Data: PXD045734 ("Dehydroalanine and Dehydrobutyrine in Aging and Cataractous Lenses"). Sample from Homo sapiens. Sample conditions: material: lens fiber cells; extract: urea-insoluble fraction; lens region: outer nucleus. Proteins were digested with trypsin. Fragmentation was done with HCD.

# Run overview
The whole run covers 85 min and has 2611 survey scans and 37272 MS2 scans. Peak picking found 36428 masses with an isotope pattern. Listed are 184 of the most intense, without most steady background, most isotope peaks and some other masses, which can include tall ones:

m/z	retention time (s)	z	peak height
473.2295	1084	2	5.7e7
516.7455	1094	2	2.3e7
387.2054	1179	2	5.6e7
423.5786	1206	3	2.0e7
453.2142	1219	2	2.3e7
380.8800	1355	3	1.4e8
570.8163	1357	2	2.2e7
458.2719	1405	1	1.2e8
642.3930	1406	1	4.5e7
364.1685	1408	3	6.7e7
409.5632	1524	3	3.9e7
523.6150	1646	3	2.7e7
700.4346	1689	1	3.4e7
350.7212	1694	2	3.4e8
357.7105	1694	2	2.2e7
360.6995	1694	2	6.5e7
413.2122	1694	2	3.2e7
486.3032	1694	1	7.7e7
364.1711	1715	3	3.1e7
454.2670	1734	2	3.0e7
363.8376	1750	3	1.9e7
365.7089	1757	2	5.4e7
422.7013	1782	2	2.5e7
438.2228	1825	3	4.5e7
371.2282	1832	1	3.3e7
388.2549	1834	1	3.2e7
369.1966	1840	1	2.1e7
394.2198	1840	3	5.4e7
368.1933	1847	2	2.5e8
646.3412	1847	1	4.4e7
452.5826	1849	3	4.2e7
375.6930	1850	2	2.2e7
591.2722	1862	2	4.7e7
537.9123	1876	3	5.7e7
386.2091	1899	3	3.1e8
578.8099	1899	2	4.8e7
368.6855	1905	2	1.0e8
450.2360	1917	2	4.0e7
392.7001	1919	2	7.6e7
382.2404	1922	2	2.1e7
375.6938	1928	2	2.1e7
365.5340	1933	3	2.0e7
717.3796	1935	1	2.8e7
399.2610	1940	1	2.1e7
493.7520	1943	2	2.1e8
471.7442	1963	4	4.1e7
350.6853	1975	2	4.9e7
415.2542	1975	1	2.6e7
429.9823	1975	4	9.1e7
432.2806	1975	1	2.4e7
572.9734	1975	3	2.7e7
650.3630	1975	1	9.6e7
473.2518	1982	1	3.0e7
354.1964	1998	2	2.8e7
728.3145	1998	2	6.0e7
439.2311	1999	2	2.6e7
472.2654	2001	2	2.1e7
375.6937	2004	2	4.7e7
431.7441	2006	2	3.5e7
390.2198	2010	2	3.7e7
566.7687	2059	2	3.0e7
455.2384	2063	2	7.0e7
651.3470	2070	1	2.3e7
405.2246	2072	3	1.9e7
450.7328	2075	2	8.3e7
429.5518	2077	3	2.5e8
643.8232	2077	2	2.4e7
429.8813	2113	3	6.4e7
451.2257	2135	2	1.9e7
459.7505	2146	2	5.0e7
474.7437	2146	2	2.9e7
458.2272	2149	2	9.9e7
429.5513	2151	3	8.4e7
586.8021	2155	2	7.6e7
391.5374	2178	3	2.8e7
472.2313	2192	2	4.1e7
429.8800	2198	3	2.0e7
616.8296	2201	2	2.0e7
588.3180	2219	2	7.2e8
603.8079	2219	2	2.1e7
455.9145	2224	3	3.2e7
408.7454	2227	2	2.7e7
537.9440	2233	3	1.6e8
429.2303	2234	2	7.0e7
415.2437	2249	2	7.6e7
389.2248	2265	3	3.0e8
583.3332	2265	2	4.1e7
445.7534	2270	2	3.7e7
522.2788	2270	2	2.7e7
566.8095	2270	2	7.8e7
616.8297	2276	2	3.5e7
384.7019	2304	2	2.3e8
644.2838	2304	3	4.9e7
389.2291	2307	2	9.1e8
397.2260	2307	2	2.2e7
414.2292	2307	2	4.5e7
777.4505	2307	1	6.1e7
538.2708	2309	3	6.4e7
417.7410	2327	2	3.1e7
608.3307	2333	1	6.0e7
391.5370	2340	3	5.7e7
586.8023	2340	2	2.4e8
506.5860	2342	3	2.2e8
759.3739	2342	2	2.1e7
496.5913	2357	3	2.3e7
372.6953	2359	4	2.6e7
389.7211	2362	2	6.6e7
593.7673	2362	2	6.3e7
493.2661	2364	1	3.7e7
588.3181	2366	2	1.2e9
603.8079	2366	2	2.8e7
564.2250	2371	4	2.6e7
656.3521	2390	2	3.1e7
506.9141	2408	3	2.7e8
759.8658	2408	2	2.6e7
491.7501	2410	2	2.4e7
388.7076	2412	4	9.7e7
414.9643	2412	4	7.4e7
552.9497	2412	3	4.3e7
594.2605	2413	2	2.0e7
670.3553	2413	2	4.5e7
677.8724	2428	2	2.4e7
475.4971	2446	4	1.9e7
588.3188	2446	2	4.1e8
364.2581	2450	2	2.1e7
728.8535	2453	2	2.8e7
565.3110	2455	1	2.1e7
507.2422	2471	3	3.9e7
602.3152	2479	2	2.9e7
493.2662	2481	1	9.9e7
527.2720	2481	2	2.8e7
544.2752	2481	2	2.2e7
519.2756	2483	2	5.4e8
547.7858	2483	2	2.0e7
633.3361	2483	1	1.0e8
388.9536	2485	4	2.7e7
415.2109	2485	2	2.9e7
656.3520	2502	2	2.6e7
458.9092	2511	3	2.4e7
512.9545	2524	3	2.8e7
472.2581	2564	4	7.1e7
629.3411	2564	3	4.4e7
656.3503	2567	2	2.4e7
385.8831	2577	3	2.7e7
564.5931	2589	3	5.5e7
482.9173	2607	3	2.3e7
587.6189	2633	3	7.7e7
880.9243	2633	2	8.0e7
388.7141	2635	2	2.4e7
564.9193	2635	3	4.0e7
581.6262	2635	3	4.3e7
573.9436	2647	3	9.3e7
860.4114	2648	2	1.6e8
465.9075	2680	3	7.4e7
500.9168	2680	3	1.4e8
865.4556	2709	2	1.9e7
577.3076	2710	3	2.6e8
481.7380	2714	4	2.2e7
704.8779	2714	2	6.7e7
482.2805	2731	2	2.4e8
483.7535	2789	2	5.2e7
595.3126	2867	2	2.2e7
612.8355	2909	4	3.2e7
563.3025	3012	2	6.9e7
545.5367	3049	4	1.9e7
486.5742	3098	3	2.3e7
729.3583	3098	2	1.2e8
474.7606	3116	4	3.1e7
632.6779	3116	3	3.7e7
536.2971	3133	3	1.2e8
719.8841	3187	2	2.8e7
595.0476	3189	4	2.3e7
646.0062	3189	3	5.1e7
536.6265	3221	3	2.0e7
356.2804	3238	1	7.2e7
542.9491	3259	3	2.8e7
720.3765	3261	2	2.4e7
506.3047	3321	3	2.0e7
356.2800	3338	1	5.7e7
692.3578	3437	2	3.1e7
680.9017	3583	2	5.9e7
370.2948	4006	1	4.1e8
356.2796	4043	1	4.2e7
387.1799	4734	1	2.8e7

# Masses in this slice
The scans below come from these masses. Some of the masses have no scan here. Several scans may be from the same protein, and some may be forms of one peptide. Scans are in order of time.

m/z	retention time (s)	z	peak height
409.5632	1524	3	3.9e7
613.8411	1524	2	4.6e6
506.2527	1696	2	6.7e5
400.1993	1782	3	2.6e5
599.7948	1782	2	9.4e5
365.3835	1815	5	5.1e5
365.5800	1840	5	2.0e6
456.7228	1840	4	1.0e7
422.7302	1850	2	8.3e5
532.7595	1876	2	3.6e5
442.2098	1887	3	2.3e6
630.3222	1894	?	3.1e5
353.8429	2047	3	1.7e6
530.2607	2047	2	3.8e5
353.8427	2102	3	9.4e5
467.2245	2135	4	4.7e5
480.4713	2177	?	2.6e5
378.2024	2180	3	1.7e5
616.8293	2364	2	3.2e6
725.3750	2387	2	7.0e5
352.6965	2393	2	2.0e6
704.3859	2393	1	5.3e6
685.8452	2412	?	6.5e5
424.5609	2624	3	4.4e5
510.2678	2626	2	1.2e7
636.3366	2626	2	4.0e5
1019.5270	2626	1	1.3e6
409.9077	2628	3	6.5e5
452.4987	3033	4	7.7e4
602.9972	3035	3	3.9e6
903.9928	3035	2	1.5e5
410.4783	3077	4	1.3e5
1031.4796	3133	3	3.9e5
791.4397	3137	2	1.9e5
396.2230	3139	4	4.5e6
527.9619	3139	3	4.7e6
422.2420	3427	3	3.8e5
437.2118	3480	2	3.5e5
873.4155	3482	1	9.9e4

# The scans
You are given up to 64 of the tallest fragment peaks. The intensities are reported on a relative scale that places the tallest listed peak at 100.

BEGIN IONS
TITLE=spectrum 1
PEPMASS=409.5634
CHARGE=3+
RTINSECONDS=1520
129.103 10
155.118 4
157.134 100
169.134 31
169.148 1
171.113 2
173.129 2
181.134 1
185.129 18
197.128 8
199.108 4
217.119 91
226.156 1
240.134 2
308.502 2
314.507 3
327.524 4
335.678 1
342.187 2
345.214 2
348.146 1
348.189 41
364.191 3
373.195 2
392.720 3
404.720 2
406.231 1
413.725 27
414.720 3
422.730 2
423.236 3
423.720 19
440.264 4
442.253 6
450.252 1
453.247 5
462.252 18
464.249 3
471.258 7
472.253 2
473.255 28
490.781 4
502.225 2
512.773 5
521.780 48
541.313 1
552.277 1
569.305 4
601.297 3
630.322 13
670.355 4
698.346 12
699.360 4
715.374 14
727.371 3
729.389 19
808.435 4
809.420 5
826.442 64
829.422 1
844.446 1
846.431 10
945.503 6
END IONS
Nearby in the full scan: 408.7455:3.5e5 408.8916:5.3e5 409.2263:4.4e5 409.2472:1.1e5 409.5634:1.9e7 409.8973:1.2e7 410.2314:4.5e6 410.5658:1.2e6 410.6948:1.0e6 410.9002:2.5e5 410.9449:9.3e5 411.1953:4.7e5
Candidate: AIPVSREEKPT
Match confidence: 99%
Peak annotations:
157.134	a2
169.134	int PV-28
185.129	b2
197.128	int PV
199.108	y2-18
217.119	y2
226.156	int KP
345.214	y3
348.189	y9^3+
423.720	y7^2+
440.264	int PVSR
464.249	y8-18^2+
472.253	int VSRE
473.255	y8^2+
502.225	int SREE
512.773	y9-18^2+
521.780	y9^2+
569.305	int PVSRE
698.346	int PVSREE
846.431	y7
945.503	y8

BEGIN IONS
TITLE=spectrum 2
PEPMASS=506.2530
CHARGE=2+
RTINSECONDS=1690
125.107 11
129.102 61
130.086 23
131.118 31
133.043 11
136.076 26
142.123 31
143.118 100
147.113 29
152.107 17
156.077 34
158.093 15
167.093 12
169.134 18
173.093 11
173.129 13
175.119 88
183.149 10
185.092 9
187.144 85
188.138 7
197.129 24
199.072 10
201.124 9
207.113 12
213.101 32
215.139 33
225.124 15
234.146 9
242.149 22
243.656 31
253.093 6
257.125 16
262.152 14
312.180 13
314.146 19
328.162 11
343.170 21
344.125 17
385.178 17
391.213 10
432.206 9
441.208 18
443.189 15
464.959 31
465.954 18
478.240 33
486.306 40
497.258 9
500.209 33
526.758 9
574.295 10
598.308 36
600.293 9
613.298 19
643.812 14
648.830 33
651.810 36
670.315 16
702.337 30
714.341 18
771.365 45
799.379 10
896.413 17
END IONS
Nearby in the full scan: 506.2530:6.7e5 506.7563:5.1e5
Candidate: no confident match

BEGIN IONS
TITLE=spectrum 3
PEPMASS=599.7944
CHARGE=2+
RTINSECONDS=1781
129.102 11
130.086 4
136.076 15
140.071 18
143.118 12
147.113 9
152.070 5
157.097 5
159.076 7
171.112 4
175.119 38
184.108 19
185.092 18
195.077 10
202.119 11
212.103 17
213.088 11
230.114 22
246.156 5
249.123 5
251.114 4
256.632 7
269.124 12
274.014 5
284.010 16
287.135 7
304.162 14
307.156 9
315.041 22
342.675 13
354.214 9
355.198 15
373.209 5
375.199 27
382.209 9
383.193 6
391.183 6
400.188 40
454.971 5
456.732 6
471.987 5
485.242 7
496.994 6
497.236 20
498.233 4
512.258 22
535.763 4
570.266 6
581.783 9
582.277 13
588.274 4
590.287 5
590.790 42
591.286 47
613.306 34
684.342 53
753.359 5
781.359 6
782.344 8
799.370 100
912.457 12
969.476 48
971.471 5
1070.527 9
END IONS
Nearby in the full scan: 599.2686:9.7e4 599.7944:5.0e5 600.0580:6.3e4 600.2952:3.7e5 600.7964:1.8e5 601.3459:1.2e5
Candidate: QTGLDATHAER
Match confidence: 99%
Peak annotations:
143.118	int GL-28
159.076	int TG
171.112	int GL
175.119	y1
202.119	a2
212.103	b2-18
213.088	b2-17
230.114	b2
269.124	b3-18
287.135	b3
304.162	y2
307.156	y5^2+
342.675	y6^2+
375.199	y3
382.209	b4-18
383.193	b4-17
391.183	y7-18^2+
400.188	y7^2+
456.732	y8^2+
485.242	y9^2+
497.236	b5-18
512.258	y4
535.763	y10^2+
590.790	prec-18^2+
591.286	prec-17^2+
613.306	y5
684.342	y6
781.359	y7-18
782.344	y7-17
799.370	y7
912.457	y8
969.476	y9
1070.527	y10

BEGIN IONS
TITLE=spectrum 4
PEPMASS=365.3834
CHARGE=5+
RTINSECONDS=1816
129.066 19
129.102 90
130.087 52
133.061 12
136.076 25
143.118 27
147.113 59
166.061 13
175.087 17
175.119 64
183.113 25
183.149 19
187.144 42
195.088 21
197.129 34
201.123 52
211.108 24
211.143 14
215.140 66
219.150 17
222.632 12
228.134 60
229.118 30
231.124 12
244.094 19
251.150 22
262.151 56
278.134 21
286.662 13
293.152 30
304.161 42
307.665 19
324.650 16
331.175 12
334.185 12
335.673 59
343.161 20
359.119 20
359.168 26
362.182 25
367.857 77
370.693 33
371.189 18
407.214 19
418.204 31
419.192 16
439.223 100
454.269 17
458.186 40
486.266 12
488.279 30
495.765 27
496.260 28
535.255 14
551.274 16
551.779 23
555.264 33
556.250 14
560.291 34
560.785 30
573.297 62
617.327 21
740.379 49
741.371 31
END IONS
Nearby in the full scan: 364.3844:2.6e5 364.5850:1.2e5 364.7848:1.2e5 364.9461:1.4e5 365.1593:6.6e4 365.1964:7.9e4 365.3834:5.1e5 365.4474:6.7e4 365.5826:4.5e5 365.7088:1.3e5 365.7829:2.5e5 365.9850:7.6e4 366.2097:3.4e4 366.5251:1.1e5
Candidate: VQDDFVEIHGKHNER
Match confidence: 99%
Peak annotations:
175.119	y1
211.108	b2-17
228.134	b2
278.134	y4^2+
293.152	y7^3+
304.161	y2
343.161	b3
359.119	int QDD
362.182	y6-17^2+
370.693	y6^2+
418.204	y3
439.223	y7^2+
458.186	b4
495.765	y8^2+
555.264	y4
560.291	y9^2+
740.379	y6

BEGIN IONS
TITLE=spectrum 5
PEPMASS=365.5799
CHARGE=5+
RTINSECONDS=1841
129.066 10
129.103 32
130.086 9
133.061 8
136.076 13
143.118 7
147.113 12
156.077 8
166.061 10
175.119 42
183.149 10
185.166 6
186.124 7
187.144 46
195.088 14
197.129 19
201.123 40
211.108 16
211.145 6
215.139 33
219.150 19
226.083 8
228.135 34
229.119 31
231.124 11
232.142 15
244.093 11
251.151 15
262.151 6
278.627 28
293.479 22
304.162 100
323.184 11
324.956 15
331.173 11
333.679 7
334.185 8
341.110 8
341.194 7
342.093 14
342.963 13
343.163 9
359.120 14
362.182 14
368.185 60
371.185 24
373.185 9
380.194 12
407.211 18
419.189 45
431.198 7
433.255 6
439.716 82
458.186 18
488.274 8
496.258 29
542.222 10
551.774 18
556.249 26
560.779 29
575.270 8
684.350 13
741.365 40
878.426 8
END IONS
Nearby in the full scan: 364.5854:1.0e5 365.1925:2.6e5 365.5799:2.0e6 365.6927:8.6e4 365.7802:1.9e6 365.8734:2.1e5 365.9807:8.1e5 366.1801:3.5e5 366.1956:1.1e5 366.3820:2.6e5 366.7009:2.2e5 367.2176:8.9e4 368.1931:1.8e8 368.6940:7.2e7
Compared with scan 4, this peptide measures about 0.98 Da heavier. Recurring here: that scan's b2, b3, b4, y1 and y2. Shifted by that mass, divided by the ion's charge: scan 4's y3 to 419.189, y4 to 556.249, y4^2+ to 278.627, y6 to 741.365, y6^2+ to 371.185.
Candidate: VQDDFVEIHGKHN(deam)ER
Match confidence: 99%
Peak annotations:
175.119	y1
186.124	int GK
195.088	int HG
201.123	int VE-28
211.108	b2-17
228.135	b2
229.119	int VE
244.093	int QD
251.151	int IH
278.627	y4^2+
293.479	y7^3+
304.162	y2
323.184	int HGK
331.173	y8^3+
343.163	b3
359.120	int QDD
362.182	y6-18^2+
371.185	y6^2+
380.194	int EIH
407.211	y10^3+
419.189	y3
431.198	y7-17^2+
439.716	y7^2+
458.186	b4
496.258	y8^2+
551.774	y9-18^2+
556.249	y4
560.779	y9^2+
684.350	y5
741.365	y6
878.426	y7

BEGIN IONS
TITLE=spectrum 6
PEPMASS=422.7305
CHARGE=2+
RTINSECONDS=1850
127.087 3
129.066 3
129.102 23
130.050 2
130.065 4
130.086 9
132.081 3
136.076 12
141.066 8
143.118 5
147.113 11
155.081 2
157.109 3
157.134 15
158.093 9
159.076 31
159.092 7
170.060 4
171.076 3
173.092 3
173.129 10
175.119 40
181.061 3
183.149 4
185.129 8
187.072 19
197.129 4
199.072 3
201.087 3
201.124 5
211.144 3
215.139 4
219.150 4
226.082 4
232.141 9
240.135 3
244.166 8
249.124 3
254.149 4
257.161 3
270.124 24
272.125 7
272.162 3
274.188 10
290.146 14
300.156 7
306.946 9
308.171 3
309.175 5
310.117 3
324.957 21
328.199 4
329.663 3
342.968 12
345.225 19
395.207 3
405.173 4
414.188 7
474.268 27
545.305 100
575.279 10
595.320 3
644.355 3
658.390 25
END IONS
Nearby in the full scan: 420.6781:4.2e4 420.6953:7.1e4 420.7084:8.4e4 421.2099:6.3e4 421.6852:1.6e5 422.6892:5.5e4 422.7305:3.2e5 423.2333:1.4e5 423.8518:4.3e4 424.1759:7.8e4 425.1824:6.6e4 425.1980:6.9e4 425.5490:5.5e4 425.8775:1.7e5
Candidate: DAIAQ(deam)AVR
Match confidence: 99%
Peak annotations:
157.109	y1-18
157.134	int AI-28
158.093	y1-17
159.076	a2
173.092	int AQ(deam)-28
175.119	y1
185.129	int AI
187.072	b2
201.087	int AQ(deam)
257.161	y2-17
272.125	int AQ(deam)A
272.162	a3
274.188	y2
300.156	b3
328.199	y3-17
345.225	y3
474.268	y4
545.305	y5
658.390	y6

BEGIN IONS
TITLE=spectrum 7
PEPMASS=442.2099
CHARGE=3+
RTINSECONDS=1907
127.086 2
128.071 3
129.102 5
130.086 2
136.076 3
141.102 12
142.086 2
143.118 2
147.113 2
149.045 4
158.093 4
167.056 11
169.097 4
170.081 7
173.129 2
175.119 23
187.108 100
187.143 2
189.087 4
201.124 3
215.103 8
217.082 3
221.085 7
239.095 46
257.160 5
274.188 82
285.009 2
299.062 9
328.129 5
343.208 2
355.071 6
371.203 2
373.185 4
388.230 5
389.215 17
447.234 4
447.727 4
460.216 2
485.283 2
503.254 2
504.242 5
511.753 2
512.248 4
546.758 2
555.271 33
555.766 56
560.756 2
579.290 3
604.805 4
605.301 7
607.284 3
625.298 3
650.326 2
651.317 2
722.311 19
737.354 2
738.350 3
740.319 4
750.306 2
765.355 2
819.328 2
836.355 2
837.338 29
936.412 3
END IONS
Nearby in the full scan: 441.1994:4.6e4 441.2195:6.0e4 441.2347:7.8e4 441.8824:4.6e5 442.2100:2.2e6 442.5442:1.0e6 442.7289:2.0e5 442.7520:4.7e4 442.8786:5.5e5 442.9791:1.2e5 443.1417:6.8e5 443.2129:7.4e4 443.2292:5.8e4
Candidate: N(deam)VSQKDAEFER selected as M+1
Match confidence: 50%
Lower-ranked matches: N(deam)VSQ(deam)KDAEFER (30%); NVSQ(deam)KDAEFER selected as M+1 (10%)
Peak annotations under the best match:
158.093	y1-17
175.119	y1
187.108	a2
215.103	b2
447.727	y7^2+
511.753	y8^2+
546.758	y9-17^2+
555.271	y9^2+
604.805	y10^2+
605.301	y10^2+ isotope
651.317	y5

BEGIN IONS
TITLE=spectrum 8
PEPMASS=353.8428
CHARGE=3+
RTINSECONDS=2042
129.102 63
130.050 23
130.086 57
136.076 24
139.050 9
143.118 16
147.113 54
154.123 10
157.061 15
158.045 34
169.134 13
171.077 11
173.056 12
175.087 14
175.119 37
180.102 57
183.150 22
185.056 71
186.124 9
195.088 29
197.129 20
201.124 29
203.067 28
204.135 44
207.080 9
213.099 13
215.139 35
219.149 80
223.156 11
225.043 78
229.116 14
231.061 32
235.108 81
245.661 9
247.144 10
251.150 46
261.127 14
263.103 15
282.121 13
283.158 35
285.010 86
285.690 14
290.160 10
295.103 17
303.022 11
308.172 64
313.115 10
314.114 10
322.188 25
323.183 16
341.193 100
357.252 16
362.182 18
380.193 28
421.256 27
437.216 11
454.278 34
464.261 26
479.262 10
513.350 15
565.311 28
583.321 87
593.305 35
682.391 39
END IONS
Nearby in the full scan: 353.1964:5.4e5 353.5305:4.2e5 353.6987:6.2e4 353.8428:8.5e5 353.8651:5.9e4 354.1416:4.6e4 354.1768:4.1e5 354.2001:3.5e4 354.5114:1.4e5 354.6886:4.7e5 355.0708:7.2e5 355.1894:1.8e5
Candidate: DDFVEIHGK
Match confidence: 99%
Peak annotations:
129.102	y1-18
130.086	y1-17
147.113	y1
186.124	y2-18
203.067	a2
204.135	y2
231.061	b2
283.158	y5-18^2+
308.172	int IHG
323.183	y3-18
341.193	y3
362.182	int EIH-18
380.193	int EIH
437.216	int EIHG
454.278	y4
479.262	int VEIH
565.311	y5-18
583.321	y5
682.391	y6

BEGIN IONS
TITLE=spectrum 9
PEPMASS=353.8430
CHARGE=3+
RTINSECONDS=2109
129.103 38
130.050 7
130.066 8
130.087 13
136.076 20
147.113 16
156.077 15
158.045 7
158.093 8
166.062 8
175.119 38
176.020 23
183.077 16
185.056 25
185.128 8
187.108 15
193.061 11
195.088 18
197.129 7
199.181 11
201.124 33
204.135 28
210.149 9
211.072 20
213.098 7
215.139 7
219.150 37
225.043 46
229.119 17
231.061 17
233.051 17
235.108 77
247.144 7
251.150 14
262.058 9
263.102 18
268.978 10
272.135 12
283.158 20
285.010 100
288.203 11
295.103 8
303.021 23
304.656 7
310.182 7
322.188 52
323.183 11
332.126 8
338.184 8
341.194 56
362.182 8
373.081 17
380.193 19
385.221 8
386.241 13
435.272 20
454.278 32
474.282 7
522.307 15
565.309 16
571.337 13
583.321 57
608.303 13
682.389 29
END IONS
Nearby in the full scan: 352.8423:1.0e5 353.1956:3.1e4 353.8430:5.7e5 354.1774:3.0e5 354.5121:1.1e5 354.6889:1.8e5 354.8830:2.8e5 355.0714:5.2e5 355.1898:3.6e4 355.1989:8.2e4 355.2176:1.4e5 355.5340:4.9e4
Same precursor as scan 8. Shared peaks include that scan's b2, y1, y2, y3, y4, y5 and y6.
Candidate: DDFVEIHGK
Match confidence: 99%
Peak annotations:
129.103	y1-18
130.087	y1-17
147.113	y1
187.108	y2-17
204.135	y2
231.061	b2
283.158	y5-18^2+
323.183	y3-18
341.194	y3
362.182	int EIH-18
380.193	int EIH
454.278	y4
565.309	y5-18
583.321	y5
682.389	y6

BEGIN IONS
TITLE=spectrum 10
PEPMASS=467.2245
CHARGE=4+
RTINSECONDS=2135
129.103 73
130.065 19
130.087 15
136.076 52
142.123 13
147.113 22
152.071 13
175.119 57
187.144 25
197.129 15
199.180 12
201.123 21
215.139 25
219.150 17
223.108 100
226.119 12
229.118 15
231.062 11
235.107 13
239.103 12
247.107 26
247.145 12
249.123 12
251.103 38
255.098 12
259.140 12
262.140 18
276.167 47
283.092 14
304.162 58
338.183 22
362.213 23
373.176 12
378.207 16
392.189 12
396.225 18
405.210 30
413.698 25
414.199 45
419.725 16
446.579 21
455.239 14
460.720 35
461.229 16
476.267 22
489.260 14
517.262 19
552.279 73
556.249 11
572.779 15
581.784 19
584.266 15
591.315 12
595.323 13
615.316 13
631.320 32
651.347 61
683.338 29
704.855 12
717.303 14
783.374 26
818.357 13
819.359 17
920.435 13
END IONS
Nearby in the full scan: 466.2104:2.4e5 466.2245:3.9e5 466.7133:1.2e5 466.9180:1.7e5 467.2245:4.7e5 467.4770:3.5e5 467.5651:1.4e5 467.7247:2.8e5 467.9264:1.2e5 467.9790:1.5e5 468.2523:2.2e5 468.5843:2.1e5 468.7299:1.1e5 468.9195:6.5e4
Compared with scan 4, the neutral mass is about 42.99 Da heavier. Recurring here: that scan's y1 and y2. Shifted by that mass, divided by the ion's charge: scan 4's y6 to 783.374, y6^2+ to 392.189, y7^2+ to 460.720, y8^2+ to 517.262, y9^2+ to 581.784.
Candidate: VQDDFVEIHGK(carb)HNER
Match confidence: 85%
Lower-ranked matches: none of these (15%)
Peak annotations:
175.119	y1
304.162	y2
392.189	y6^2+
460.720	y7^2+
517.262	y8^2+
572.779	y9-18^2+
581.784	y9^2+
631.320	y10^2+
704.855	y11^2+
783.374	y6
920.435	y7

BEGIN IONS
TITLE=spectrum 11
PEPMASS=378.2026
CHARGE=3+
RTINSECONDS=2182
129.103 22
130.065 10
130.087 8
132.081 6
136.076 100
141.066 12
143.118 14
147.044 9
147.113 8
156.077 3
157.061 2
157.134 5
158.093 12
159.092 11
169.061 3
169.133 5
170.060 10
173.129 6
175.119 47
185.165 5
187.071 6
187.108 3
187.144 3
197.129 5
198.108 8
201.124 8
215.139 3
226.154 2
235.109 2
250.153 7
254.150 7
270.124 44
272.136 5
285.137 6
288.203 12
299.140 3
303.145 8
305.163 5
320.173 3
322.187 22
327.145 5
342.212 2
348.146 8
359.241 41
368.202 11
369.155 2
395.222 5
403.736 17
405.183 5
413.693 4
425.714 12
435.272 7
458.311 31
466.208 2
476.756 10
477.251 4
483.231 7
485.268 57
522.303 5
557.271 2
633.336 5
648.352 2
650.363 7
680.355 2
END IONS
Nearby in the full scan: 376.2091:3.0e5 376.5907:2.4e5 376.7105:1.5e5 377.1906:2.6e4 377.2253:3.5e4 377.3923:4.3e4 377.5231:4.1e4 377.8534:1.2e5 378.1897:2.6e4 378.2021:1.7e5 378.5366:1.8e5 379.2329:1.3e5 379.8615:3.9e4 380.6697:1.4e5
Candidate: YYRQSLFR
Match confidence: 99%
Peak annotations:
136.076	immonium Y
158.093	y1-17
173.129	int SL-28
175.119	y1
201.124	int SL
299.140	a2
305.163	y2-17
320.173	int YR
322.187	y2
395.222	y6-17^2+
403.736	y6^2+
435.272	y3
466.208	b3-17
476.756	y7-17^2+
483.231	b3
485.268	y7^2+
522.303	y4
633.336	y5-17
650.363	y5

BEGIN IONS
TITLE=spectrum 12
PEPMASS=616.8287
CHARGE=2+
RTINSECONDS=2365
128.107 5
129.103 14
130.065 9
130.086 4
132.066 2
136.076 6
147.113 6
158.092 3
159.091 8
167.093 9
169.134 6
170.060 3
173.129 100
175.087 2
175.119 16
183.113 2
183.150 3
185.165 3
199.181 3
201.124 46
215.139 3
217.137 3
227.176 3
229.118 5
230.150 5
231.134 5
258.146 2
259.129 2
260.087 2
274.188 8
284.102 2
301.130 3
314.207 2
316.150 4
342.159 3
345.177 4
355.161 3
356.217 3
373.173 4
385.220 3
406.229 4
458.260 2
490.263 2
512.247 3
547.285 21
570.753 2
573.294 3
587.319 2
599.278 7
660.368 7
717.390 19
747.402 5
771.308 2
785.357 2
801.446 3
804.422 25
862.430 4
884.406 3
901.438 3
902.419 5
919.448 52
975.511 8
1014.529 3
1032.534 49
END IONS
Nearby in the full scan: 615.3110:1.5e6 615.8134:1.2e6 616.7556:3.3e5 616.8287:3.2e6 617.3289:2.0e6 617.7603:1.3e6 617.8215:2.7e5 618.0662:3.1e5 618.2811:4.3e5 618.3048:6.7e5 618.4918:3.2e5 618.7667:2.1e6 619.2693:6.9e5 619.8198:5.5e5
Candidate: TVLDSGISE(cam)VR
Match confidence: 65%
Lower-ranked matches: none of these (35%)
Peak annotations:
158.092	y1-17
173.129	a2
175.119	y1
183.113	b2-18
201.124	b2
229.118	int LD
258.146	int SGI
260.087	int DSG
274.188	y2
314.207	b3
316.150	int LDS
345.177	int SGIS
355.161	int SE(cam)V-18
373.173	int SE(cam)V
547.285	y4
573.294	b6
660.368	y5
717.390	y6
804.422	y7
901.438	y8-18
902.419	y8-17
919.448	y8
1014.529	y9-18
1032.534	y9

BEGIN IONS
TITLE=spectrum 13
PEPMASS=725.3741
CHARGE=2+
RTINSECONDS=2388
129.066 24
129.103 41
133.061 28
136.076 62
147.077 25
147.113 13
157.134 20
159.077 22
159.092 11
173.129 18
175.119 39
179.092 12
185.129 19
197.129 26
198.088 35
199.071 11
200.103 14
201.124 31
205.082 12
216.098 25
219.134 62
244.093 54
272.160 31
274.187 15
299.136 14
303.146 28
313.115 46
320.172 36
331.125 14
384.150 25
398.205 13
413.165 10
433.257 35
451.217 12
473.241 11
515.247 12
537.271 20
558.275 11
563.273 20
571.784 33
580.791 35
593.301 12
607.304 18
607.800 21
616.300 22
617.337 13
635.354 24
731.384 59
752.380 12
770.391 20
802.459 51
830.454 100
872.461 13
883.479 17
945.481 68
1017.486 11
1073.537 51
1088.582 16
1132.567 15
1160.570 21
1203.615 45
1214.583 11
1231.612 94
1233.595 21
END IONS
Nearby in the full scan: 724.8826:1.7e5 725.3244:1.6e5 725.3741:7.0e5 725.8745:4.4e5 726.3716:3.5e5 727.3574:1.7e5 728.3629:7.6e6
Candidate: YRLPSNVDQSALS
Match confidence: 99%
Peak annotations:
136.076	immonium Y
157.134	int AL-28
159.077	int SA
185.129	int AL
198.088	int QS-18
201.124	y2-18
216.098	int QS
219.134	y2
244.093	int DQ
272.160	y3-18
299.136	int PSN
303.146	b2-17
313.115	int DQS-18
320.172	b2
331.125	int DQS
398.205	int PSNV
433.257	b3
473.241	b8^2+
537.271	b9^2+
571.784	b10-18^2+
580.791	b10^2+
607.304	b11-18^2+
607.800	b11-17^2+
616.300	b11^2+
617.337	b5
731.384	b6
802.459	a7
830.454	b7
945.481	b8
1017.486	y10
1073.537	b9
1160.570	b10
1203.615	a11
1214.583	b11-17
1231.612	b11

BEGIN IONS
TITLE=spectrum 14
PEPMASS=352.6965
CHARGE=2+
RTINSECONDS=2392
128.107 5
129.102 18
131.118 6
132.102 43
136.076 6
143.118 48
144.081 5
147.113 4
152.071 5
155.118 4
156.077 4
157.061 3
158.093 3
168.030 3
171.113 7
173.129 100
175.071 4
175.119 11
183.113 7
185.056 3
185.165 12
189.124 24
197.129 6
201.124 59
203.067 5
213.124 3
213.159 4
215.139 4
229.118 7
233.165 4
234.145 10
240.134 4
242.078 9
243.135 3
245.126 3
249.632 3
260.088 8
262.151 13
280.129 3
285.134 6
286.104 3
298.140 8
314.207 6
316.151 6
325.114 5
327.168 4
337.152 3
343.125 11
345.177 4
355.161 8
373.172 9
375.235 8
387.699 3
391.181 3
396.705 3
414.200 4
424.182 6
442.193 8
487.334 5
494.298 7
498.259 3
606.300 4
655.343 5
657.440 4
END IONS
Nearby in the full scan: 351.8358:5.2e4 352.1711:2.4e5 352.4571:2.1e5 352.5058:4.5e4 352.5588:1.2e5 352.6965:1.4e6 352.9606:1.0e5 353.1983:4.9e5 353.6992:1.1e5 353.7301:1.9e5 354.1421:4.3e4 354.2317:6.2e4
Candidate: TVLDSGI
Match confidence: 85%
Lower-ranked matches: none of these (15%)
Peak annotations:
132.102	y1
171.113	y2-18
173.129	a2
175.071	int DS-28
183.113	b2-18
185.056	int DS-18
185.165	int VL-28
189.124	y2
201.124	b2
203.067	int DS
213.159	int VL
229.118	int LD
242.078	int DSG-18
260.088	int DSG
298.140	int LDS-18
314.207	b3
316.151	int LDS
373.172	y4-18
391.181	y4
498.259	b5-18

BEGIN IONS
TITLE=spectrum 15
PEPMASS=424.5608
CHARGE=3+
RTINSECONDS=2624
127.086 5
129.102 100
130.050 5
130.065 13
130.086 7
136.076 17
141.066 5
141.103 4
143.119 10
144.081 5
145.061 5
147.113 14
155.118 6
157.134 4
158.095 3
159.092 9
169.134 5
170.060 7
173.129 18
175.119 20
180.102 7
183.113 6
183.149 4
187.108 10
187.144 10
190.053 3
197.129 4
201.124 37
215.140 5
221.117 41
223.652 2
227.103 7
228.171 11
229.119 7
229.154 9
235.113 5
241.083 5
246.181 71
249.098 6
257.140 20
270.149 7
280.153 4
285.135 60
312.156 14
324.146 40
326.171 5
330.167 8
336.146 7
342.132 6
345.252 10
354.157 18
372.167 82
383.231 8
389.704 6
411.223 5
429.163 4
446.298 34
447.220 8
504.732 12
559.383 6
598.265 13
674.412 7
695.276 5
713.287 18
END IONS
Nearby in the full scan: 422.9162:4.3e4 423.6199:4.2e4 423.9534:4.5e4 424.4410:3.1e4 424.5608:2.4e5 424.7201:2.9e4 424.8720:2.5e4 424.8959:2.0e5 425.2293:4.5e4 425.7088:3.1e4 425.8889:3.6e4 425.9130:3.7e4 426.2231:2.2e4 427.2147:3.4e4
Candidate: HFSPEDLTVKV
Match confidence: 99%
Peak annotations:
173.129	y3^2+
183.113	int TV-18
201.124	int TV
215.140	y4-17^2+
223.652	y4^2+
227.103	int PE
228.171	y2-18
229.119	int DL
229.154	y2-17
235.113	b4^2+
246.181	y2
257.140	a2
285.135	b2
312.156	int DLT-18
330.167	int DLT
342.132	int PED
345.252	y3
354.157	b3-18
372.167	b3
429.163	int SPED
446.298	y4
559.383	y5
598.265	b5
674.412	y6
695.276	b6-18
713.287	b6

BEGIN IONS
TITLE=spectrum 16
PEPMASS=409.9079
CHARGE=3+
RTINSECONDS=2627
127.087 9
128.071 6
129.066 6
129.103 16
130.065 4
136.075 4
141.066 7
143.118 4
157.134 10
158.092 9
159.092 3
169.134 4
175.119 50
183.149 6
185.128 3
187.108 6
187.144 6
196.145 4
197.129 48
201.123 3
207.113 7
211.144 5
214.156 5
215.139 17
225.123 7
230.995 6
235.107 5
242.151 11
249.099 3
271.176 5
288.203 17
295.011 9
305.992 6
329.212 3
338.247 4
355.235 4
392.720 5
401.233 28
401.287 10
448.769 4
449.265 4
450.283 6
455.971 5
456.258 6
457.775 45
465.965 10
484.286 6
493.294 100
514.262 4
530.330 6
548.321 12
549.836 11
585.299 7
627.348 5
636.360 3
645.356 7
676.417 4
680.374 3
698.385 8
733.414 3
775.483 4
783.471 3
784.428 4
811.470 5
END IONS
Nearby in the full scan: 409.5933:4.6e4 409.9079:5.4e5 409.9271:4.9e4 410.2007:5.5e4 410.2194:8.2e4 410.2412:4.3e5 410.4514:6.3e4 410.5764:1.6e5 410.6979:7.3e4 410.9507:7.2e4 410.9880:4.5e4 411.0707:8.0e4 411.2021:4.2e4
Candidate: ELALRN(deam)ELIR
Match confidence: 99%
Peak annotations:
157.134	int LA-28
158.092	y1-17
175.119	y1
185.128	int LA
215.139	a2
225.123	b2-18
271.176	y2-17
288.203	y2
392.720	y6-17^2+
401.233	y6^2+
401.287	y3
448.769	y7-18^2+
449.265	y7-17^2+
456.258	int ALRN(deam)
457.775	y7^2+
484.286	y8-18^2+
493.294	y8^2+
514.262	int LRN(deam)E
530.330	y4
549.836	y9^2+
627.348	y5-18
645.356	y5
680.374	b6-18
698.385	b6
784.428	y6-17

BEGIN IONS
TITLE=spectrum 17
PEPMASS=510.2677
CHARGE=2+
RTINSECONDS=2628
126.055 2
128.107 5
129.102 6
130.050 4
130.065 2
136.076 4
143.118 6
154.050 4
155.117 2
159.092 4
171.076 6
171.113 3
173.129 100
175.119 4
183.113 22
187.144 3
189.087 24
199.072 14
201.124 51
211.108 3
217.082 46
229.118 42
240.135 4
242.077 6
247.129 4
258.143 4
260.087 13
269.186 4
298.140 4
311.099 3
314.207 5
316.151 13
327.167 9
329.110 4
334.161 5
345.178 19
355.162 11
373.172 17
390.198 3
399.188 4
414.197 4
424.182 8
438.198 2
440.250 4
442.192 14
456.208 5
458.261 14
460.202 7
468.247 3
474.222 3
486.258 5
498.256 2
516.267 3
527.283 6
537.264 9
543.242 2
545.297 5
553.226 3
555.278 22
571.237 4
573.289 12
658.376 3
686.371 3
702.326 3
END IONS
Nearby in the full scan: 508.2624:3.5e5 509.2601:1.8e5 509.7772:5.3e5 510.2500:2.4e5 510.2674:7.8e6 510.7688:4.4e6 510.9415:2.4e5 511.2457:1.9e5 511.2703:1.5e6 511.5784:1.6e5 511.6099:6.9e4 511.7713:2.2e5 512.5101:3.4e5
Candidate: TVLDSGISEV
Match confidence: 99%
Peak annotations:
143.118	int GI-28
171.113	int GI
173.129	a2
183.113	b2-18
189.087	int SE-28
199.072	int SE-18
201.124	b2
217.082	int SE
229.118	y2-18
240.135	int SGI-18
242.077	int DSG-18
247.129	y2
258.143	int SGI
260.087	int DSG
314.207	b3
316.151	y3-18
334.161	y3
345.178	int SGIS
373.172	int LDSG
486.258	y5-18
498.256	b5-18
516.267	b5
545.297	a6
555.278	b6-18
573.289	b6
658.376	a7
686.371	b7

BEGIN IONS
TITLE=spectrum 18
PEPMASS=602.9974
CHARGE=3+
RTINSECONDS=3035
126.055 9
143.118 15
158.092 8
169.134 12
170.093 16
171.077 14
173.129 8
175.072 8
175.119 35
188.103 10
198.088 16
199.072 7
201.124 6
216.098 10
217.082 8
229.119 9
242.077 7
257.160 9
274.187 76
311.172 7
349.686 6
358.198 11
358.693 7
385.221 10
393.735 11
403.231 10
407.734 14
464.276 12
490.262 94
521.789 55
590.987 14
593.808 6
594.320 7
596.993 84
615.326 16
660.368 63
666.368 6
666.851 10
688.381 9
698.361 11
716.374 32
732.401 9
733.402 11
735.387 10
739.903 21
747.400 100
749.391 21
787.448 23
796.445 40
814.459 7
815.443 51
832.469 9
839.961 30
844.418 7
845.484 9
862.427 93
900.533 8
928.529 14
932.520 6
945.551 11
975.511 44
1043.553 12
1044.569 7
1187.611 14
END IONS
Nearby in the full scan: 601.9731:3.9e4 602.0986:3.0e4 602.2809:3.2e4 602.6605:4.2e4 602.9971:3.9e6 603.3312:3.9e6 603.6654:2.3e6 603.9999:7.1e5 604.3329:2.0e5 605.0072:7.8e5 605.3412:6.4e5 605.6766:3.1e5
Candidate: QSLFRTVLDSGISEVR
Match confidence: 99%
Peak annotations:
158.092	y1-17
173.129	int SL-28
175.119	y1
188.103	a2
198.088	b2-18
199.072	b2-17
201.124	int SL
216.098	b2
217.082	int SE
229.119	int LD
257.160	y2-17
274.187	y2
311.172	b3-18
358.198	b6-18^2+
358.693	b6-17^2+
385.221	y3-18
403.231	y3
407.734	b7-18^2+
464.276	b8-18^2+
490.262	y4
521.789	b9-18^2+
596.993	prec-18^3+
615.326	b5-17
660.368	y6
666.368	y12^2+
716.374	b6-17
733.402	b6
739.903	y13^2+
747.400	y7
796.445	y14^2+
814.459	b7-18
815.443	b7-17
832.469	b7
839.961	y15^2+
844.418	y8-18
862.427	y8
928.529	b8-17
945.551	b8
975.511	y9
1043.553	b9-17
1187.611	b11-17

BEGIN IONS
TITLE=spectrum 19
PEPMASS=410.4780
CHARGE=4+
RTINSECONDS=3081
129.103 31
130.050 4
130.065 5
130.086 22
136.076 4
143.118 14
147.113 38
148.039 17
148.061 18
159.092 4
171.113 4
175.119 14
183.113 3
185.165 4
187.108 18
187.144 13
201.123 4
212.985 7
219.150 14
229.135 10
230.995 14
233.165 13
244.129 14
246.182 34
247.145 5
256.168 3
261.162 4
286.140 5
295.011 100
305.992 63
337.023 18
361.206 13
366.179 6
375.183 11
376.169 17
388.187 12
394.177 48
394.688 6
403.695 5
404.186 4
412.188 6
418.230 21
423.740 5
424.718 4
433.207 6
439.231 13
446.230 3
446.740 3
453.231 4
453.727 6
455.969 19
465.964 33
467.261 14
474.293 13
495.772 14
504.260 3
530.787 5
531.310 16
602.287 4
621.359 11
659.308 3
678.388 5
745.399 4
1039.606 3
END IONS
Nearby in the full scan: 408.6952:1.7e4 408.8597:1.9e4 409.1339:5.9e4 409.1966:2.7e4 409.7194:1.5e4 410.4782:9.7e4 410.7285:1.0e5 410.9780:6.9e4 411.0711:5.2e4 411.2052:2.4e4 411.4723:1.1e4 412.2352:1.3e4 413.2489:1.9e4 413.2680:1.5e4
Candidate: (cam)-SDRDKFVIFLDVK
Match confidence: 35%
Lower-ranked matches: SDRDK(cam)FVIFLDVK (15%); SDRD(cam)KFVIFLDVK (10%); SD(cam)RDKFVIFLDVK (10%); none of these (30%)
Peak annotations under the best match:
129.103	y1-18
130.086	y1-17
147.113	y1
229.135	y4-17^2+
246.182	y2
361.206	y3
388.187	a3
394.688	b6-18^2+
403.695	b6^2+
453.231	b7^2+
474.293	y4
621.359	y5
659.308	b5

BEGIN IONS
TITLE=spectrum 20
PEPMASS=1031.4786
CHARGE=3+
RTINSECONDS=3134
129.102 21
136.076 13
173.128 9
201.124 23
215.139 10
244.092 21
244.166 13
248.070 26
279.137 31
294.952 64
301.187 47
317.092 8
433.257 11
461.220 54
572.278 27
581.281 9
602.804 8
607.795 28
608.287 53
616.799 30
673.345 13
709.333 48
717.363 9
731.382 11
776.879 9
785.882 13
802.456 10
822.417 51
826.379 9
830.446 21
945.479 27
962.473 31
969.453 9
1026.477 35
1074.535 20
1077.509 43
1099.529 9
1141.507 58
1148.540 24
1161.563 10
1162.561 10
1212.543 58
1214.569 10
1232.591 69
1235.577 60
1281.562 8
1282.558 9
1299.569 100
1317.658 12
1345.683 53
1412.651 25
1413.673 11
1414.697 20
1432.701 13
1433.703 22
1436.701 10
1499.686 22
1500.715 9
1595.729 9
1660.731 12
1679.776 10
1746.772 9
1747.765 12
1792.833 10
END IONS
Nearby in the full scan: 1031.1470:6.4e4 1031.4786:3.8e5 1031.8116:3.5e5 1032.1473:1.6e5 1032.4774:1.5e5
Candidate: YRLPSNVDQ(deam)SALSC(cam)SLSADGM(ox)LTFC(cam)GPK selected as M+1
Match confidence: 90%
Peak annotations:
129.102	y1-18
136.076	immonium Y
173.128	int LS-28
201.124	int LS
215.139	int LT
244.092	int ADG
244.166	y2
248.070	int SC(cam)
301.187	y3
433.257	b3
461.220	y4
572.278	b10-18^2+
581.281	b10^2+
607.795	b11-18^2+
608.287	y5
616.799	b11^2+
673.345	b12^2+
709.333	y6
731.382	b6
802.456	a7
822.417	y7
830.446	b7
945.479	b8
962.473	y9-64
969.453	y8
1026.477	y9
1074.535	b9
1077.509	y10-64
1141.507	y10
1148.540	y11-64
1161.563	b10
1162.561	b10 isotope
1212.543	y11
1214.569	b11-18
1232.591	b11
1235.577	y12-64
1281.562	y24^2+
1282.558	y12-17
1299.569	y12
1345.683	b12
1412.651	y13
1414.697	b13-18
1432.701	b13
1433.703	b13 isotope
1499.686	y14
1595.729	y15-64
1679.776	b15
1746.772	y16
1747.765	y16 isotope
1792.833	b16

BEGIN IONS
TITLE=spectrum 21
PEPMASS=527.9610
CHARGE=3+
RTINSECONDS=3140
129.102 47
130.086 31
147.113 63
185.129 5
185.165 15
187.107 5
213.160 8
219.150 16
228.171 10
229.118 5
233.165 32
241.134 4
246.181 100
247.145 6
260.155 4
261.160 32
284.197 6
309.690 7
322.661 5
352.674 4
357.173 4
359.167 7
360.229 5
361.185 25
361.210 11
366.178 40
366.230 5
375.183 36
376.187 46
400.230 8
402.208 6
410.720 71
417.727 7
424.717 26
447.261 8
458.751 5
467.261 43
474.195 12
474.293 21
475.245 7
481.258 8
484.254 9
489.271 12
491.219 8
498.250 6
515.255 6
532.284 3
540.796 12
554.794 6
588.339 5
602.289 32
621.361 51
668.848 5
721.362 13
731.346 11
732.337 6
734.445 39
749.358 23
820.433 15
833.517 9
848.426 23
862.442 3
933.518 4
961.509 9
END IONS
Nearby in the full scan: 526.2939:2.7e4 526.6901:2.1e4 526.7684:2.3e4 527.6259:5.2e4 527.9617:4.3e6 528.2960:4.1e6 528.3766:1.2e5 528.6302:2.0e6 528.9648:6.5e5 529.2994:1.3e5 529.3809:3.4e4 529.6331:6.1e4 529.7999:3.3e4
Candidate: SDRDKFVIFLDVK
Match confidence: 99%
Peak annotations:
129.102	y1-18
130.086	y1-17
147.113	y1
185.165	int VI-28
213.160	int VI
219.150	int FV-28
228.171	y2-18
229.118	int LD
233.165	int IF-28
246.181	y2
247.145	int FV
261.160	int IF
359.167	b3
360.229	int FVI
361.210	y3
366.178	b6-18^2+
375.183	b6^2+
376.187	int FLD
400.230	int RDK
424.717	b7^2+
474.195	b4
474.293	y4
481.258	b8^2+
489.271	int IFLD
515.255	int DRDK
554.794	b9^2+
602.289	b5
621.361	y5
668.848	b11^2+
721.362	a6
731.346	b6-18
732.337	b6-17
734.445	y6
749.358	b6
820.433	a7
833.517	y7
848.426	b7
933.518	a8
961.509	b8

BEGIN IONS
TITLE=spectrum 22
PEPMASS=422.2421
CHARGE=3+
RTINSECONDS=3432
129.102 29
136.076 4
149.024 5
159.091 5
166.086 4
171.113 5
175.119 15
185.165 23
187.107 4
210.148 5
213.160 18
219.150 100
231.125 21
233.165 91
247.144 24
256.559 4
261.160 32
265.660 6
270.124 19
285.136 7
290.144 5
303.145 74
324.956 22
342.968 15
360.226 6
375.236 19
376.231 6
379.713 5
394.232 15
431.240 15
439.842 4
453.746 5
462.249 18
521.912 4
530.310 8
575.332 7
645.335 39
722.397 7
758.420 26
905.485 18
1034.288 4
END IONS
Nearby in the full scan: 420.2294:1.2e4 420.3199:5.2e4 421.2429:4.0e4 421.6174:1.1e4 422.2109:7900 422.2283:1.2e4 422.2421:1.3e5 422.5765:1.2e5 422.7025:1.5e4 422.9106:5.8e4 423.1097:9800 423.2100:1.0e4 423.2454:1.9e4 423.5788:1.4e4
Candidate: FVIFLDVKHF
Match confidence: 99%
Peak annotations:
166.086	y1
185.165	int VI-28
213.160	int VI
219.150	a2
233.165	int IF-28
247.144	b2
261.160	int IF
265.660	y4^2+
285.136	y2-18
303.145	y2
360.226	b3
379.713	y6^2+
431.240	y3
530.310	y4
645.335	y5
758.420	y6
905.485	y7

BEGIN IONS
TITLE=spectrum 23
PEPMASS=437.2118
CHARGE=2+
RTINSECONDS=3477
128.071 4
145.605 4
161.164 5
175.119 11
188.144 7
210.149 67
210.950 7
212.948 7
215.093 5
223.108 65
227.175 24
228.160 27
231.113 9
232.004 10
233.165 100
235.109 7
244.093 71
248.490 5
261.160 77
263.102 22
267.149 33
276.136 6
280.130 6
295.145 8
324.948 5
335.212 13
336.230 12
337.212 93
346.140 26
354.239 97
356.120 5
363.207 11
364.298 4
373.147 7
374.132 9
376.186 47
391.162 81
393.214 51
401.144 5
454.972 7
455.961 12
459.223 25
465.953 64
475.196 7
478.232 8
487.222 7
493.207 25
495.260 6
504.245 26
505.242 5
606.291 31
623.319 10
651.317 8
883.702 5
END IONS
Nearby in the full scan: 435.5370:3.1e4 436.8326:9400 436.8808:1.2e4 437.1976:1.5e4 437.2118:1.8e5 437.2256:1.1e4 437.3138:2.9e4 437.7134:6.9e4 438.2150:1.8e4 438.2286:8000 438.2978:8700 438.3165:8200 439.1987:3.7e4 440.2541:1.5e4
Candidate: LFDQFFG
Match confidence: 85%
Lower-ranked matches: none of these (15%)
Peak annotations:
223.108	y2
233.165	a2
261.160	b2
376.186	b3
391.162	int FDQ
487.222	b4-17
504.245	b4
623.319	a5
651.317	b5

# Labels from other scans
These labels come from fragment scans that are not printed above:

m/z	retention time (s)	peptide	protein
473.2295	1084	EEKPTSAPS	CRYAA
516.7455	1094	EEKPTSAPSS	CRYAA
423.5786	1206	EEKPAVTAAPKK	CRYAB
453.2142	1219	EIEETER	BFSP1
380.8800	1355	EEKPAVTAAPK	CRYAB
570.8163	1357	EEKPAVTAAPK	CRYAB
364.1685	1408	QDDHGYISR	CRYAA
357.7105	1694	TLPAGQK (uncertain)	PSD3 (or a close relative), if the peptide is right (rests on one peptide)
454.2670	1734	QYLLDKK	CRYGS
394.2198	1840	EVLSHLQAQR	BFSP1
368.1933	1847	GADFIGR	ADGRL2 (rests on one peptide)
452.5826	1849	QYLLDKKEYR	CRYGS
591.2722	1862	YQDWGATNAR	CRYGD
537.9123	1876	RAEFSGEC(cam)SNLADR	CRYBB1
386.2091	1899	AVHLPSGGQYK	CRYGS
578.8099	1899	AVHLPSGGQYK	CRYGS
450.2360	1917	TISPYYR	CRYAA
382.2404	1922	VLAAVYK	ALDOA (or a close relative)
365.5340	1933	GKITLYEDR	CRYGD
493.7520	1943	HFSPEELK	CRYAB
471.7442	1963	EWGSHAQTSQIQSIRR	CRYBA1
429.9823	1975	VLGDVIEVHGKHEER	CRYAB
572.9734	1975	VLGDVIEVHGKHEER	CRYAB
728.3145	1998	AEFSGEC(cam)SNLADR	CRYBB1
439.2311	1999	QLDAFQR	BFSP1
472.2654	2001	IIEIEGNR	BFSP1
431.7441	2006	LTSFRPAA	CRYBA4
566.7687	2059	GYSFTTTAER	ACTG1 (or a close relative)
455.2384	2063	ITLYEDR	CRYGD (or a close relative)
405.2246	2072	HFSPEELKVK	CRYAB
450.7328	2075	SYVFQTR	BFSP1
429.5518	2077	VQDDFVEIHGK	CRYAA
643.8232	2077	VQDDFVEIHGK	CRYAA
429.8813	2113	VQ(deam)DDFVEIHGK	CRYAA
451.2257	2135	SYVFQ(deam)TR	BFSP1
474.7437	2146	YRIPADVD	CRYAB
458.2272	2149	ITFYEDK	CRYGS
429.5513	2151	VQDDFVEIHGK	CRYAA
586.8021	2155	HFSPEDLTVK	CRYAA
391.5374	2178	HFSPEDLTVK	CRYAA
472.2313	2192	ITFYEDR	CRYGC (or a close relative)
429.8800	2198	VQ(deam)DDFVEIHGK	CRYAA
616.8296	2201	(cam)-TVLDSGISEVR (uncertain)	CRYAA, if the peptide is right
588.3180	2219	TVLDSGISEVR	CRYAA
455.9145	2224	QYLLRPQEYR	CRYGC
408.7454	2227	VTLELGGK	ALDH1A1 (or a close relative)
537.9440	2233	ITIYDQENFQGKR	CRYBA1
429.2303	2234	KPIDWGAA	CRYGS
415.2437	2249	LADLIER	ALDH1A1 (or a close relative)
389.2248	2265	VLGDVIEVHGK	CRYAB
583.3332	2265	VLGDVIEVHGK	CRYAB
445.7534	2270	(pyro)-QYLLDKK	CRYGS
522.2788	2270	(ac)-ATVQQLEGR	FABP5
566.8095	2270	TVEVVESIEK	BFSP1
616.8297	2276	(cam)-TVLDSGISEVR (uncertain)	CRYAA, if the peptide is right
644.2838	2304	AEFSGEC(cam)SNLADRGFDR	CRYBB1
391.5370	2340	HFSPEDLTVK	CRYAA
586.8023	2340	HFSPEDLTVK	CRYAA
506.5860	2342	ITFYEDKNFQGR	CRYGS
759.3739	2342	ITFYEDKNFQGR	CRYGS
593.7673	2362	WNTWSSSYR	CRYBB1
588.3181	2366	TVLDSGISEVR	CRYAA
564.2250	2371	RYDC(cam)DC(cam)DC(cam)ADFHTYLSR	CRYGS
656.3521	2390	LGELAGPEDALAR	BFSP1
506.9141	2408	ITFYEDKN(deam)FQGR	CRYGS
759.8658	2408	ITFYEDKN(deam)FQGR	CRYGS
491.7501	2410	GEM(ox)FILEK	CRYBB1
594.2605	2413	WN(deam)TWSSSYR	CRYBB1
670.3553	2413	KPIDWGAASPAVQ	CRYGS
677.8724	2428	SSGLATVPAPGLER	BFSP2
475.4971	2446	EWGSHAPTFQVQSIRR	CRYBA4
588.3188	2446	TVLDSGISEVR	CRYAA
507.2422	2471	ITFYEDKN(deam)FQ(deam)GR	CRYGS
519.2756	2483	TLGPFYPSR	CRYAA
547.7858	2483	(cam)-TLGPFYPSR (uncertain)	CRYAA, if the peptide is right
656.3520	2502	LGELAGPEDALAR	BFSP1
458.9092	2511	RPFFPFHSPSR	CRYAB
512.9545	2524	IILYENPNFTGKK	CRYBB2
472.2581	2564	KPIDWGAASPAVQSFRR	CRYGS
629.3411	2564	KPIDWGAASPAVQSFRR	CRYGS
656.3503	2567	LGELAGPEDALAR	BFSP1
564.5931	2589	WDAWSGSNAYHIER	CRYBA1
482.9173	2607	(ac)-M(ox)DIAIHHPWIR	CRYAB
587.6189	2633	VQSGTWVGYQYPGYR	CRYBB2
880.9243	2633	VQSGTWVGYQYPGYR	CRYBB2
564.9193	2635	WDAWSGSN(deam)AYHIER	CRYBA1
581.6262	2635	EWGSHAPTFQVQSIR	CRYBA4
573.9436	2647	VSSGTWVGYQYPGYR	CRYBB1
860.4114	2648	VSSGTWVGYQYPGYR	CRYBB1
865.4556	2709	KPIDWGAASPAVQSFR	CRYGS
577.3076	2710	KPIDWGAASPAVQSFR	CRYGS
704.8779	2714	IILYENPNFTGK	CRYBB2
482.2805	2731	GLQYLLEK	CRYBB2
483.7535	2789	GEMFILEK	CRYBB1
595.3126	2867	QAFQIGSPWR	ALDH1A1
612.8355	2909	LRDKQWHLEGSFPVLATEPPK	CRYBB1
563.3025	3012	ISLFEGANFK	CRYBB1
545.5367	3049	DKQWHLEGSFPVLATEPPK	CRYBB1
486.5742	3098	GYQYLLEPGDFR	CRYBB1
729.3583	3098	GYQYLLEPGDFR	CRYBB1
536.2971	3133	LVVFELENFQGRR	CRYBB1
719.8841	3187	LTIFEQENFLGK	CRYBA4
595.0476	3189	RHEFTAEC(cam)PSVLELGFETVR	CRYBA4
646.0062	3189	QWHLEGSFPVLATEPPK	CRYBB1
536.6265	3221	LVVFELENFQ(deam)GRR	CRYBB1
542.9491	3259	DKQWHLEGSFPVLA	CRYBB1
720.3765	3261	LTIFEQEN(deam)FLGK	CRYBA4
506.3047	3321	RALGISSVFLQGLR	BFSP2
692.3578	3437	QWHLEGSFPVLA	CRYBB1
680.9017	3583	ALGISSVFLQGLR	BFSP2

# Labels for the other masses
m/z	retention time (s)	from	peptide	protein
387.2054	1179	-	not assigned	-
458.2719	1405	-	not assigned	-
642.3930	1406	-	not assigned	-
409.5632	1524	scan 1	AIPVSREEKPT	CRYAA
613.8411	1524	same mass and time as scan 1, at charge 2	AIPVSREEKPT	CRYAA
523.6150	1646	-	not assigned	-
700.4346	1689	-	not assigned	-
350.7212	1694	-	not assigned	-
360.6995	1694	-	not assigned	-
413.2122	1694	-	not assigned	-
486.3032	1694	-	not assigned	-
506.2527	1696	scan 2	not assigned	-
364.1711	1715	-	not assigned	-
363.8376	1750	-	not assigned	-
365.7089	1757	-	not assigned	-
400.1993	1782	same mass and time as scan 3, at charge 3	QTGLDATHAER	CRYAA
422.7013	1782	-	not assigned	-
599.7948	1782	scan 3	QTGLDATHAER	CRYAA
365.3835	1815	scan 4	VQDDFVEIHGKHNER	CRYAA
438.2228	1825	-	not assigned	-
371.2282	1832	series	likely a PEG-type polymer or detergent, in a series 44.026 Da apart in neutral mass	-
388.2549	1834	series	likely a PEG-type polymer or detergent, in a series 44.026 Da apart in neutral mass	-
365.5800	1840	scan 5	VQDDFVEIHGKHN(deam)ER	CRYAA
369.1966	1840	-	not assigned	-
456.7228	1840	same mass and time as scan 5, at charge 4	VQDDFVEIHGKHN(deam)ER	CRYAA
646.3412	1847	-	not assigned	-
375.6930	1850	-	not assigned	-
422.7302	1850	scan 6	DAIAQ(deam)AVR	TKT
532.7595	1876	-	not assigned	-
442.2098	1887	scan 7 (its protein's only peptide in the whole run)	N(deam)VSQKDAEFER selected as M+1 (uncertain)	SIDT2 (rests on one peptide)
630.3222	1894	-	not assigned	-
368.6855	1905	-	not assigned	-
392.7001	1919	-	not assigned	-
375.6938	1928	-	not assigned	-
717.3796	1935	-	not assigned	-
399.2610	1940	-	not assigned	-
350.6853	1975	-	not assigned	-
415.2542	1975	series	likely a PEG-type polymer or detergent, in a series 44.026 Da apart in neutral mass	-
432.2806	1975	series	likely a PEG-type polymer or detergent, in a series 44.026 Da apart in neutral mass	-
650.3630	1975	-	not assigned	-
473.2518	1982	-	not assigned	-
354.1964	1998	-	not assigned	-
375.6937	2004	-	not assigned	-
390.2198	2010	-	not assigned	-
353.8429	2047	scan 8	DDFVEIHGK	CRYAA
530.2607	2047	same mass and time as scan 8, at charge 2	DDFVEIHGK	CRYAA
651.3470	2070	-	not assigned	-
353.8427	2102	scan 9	DDFVEIHGK	CRYAA
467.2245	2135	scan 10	VQDDFVEIHGK(carb)HNER	CRYAA
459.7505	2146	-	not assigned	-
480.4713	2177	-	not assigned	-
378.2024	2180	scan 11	YYRQSLFR	CRYAA
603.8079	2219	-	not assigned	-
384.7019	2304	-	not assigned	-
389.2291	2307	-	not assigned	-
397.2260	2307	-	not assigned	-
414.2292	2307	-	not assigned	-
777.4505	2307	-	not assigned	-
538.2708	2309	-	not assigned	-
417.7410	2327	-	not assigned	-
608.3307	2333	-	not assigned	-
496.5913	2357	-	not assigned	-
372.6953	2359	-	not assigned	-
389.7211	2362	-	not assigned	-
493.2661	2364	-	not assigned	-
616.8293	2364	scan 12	TVLDSGISE(cam)VR (uncertain)	CRYAA, if the peptide is right
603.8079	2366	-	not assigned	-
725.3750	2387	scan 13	YRLPSNVDQSALS	CRYAA
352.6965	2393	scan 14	TVLDSGI	CRYAA (or a close relative)
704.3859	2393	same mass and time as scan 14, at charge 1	TVLDSGI	CRYAA (or a close relative)
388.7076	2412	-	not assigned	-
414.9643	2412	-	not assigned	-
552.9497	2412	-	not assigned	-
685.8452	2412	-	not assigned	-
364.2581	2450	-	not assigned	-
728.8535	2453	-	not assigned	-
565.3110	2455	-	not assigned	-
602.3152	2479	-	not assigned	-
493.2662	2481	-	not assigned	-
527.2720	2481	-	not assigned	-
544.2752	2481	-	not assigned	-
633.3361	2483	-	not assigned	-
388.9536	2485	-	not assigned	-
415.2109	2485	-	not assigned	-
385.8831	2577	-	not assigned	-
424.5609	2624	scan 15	HFSPEDLTVKV	CRYAA
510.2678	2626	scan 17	TVLDSGISEV	CRYAA
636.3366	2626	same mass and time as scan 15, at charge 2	HFSPEDLTVKV	CRYAA
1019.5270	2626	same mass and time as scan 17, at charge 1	TVLDSGISEV	CRYAA
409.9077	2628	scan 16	ELALRN(deam)ELIR	SPTBN1 (or a close relative)
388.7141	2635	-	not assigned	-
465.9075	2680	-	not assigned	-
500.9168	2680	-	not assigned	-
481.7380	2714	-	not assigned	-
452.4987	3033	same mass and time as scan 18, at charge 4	QSLFRTVLDSGISEVR	CRYAA
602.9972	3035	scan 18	QSLFRTVLDSGISEVR	CRYAA
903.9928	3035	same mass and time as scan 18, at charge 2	QSLFRTVLDSGISEVR	CRYAA
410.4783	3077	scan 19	(cam)-SDRDKFVIFLDVK (only a guess)	CRYAA, if the peptide is right
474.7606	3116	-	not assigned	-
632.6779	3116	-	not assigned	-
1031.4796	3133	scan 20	YRLPSNVDQ(deam)SALSC(cam)SLSADGM(ox)LTFC(cam)GPK selected as M+1	CRYAA
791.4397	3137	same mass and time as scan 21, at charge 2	SDRDKFVIFLDVK	CRYAA
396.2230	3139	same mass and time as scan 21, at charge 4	SDRDKFVIFLDVK	CRYAA
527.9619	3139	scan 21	SDRDKFVIFLDVK	CRYAA
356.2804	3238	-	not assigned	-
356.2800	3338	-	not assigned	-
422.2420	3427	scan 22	FVIFLDVKHF	CRYAA
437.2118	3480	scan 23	LFDQFFG	CRYAA (or a close relative)
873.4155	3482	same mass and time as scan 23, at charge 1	LFDQFFG	CRYAA (or a close relative)
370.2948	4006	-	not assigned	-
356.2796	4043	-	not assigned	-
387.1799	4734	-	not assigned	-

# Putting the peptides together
- Scans 1, 3, 4, 5, 8, 9, 10, 11, 13, 14, 15, 17, 18, 20, 21, 22 and 23: 14 peptides of Alpha-crystallin A chain (CRYAA, P02489). These scans cover residues 22-28, 47-103, 118-145 and 147-168 of its 173 residues. 2 of the peptides could also come from a close relative. Scans 12 and 19 may belong here too.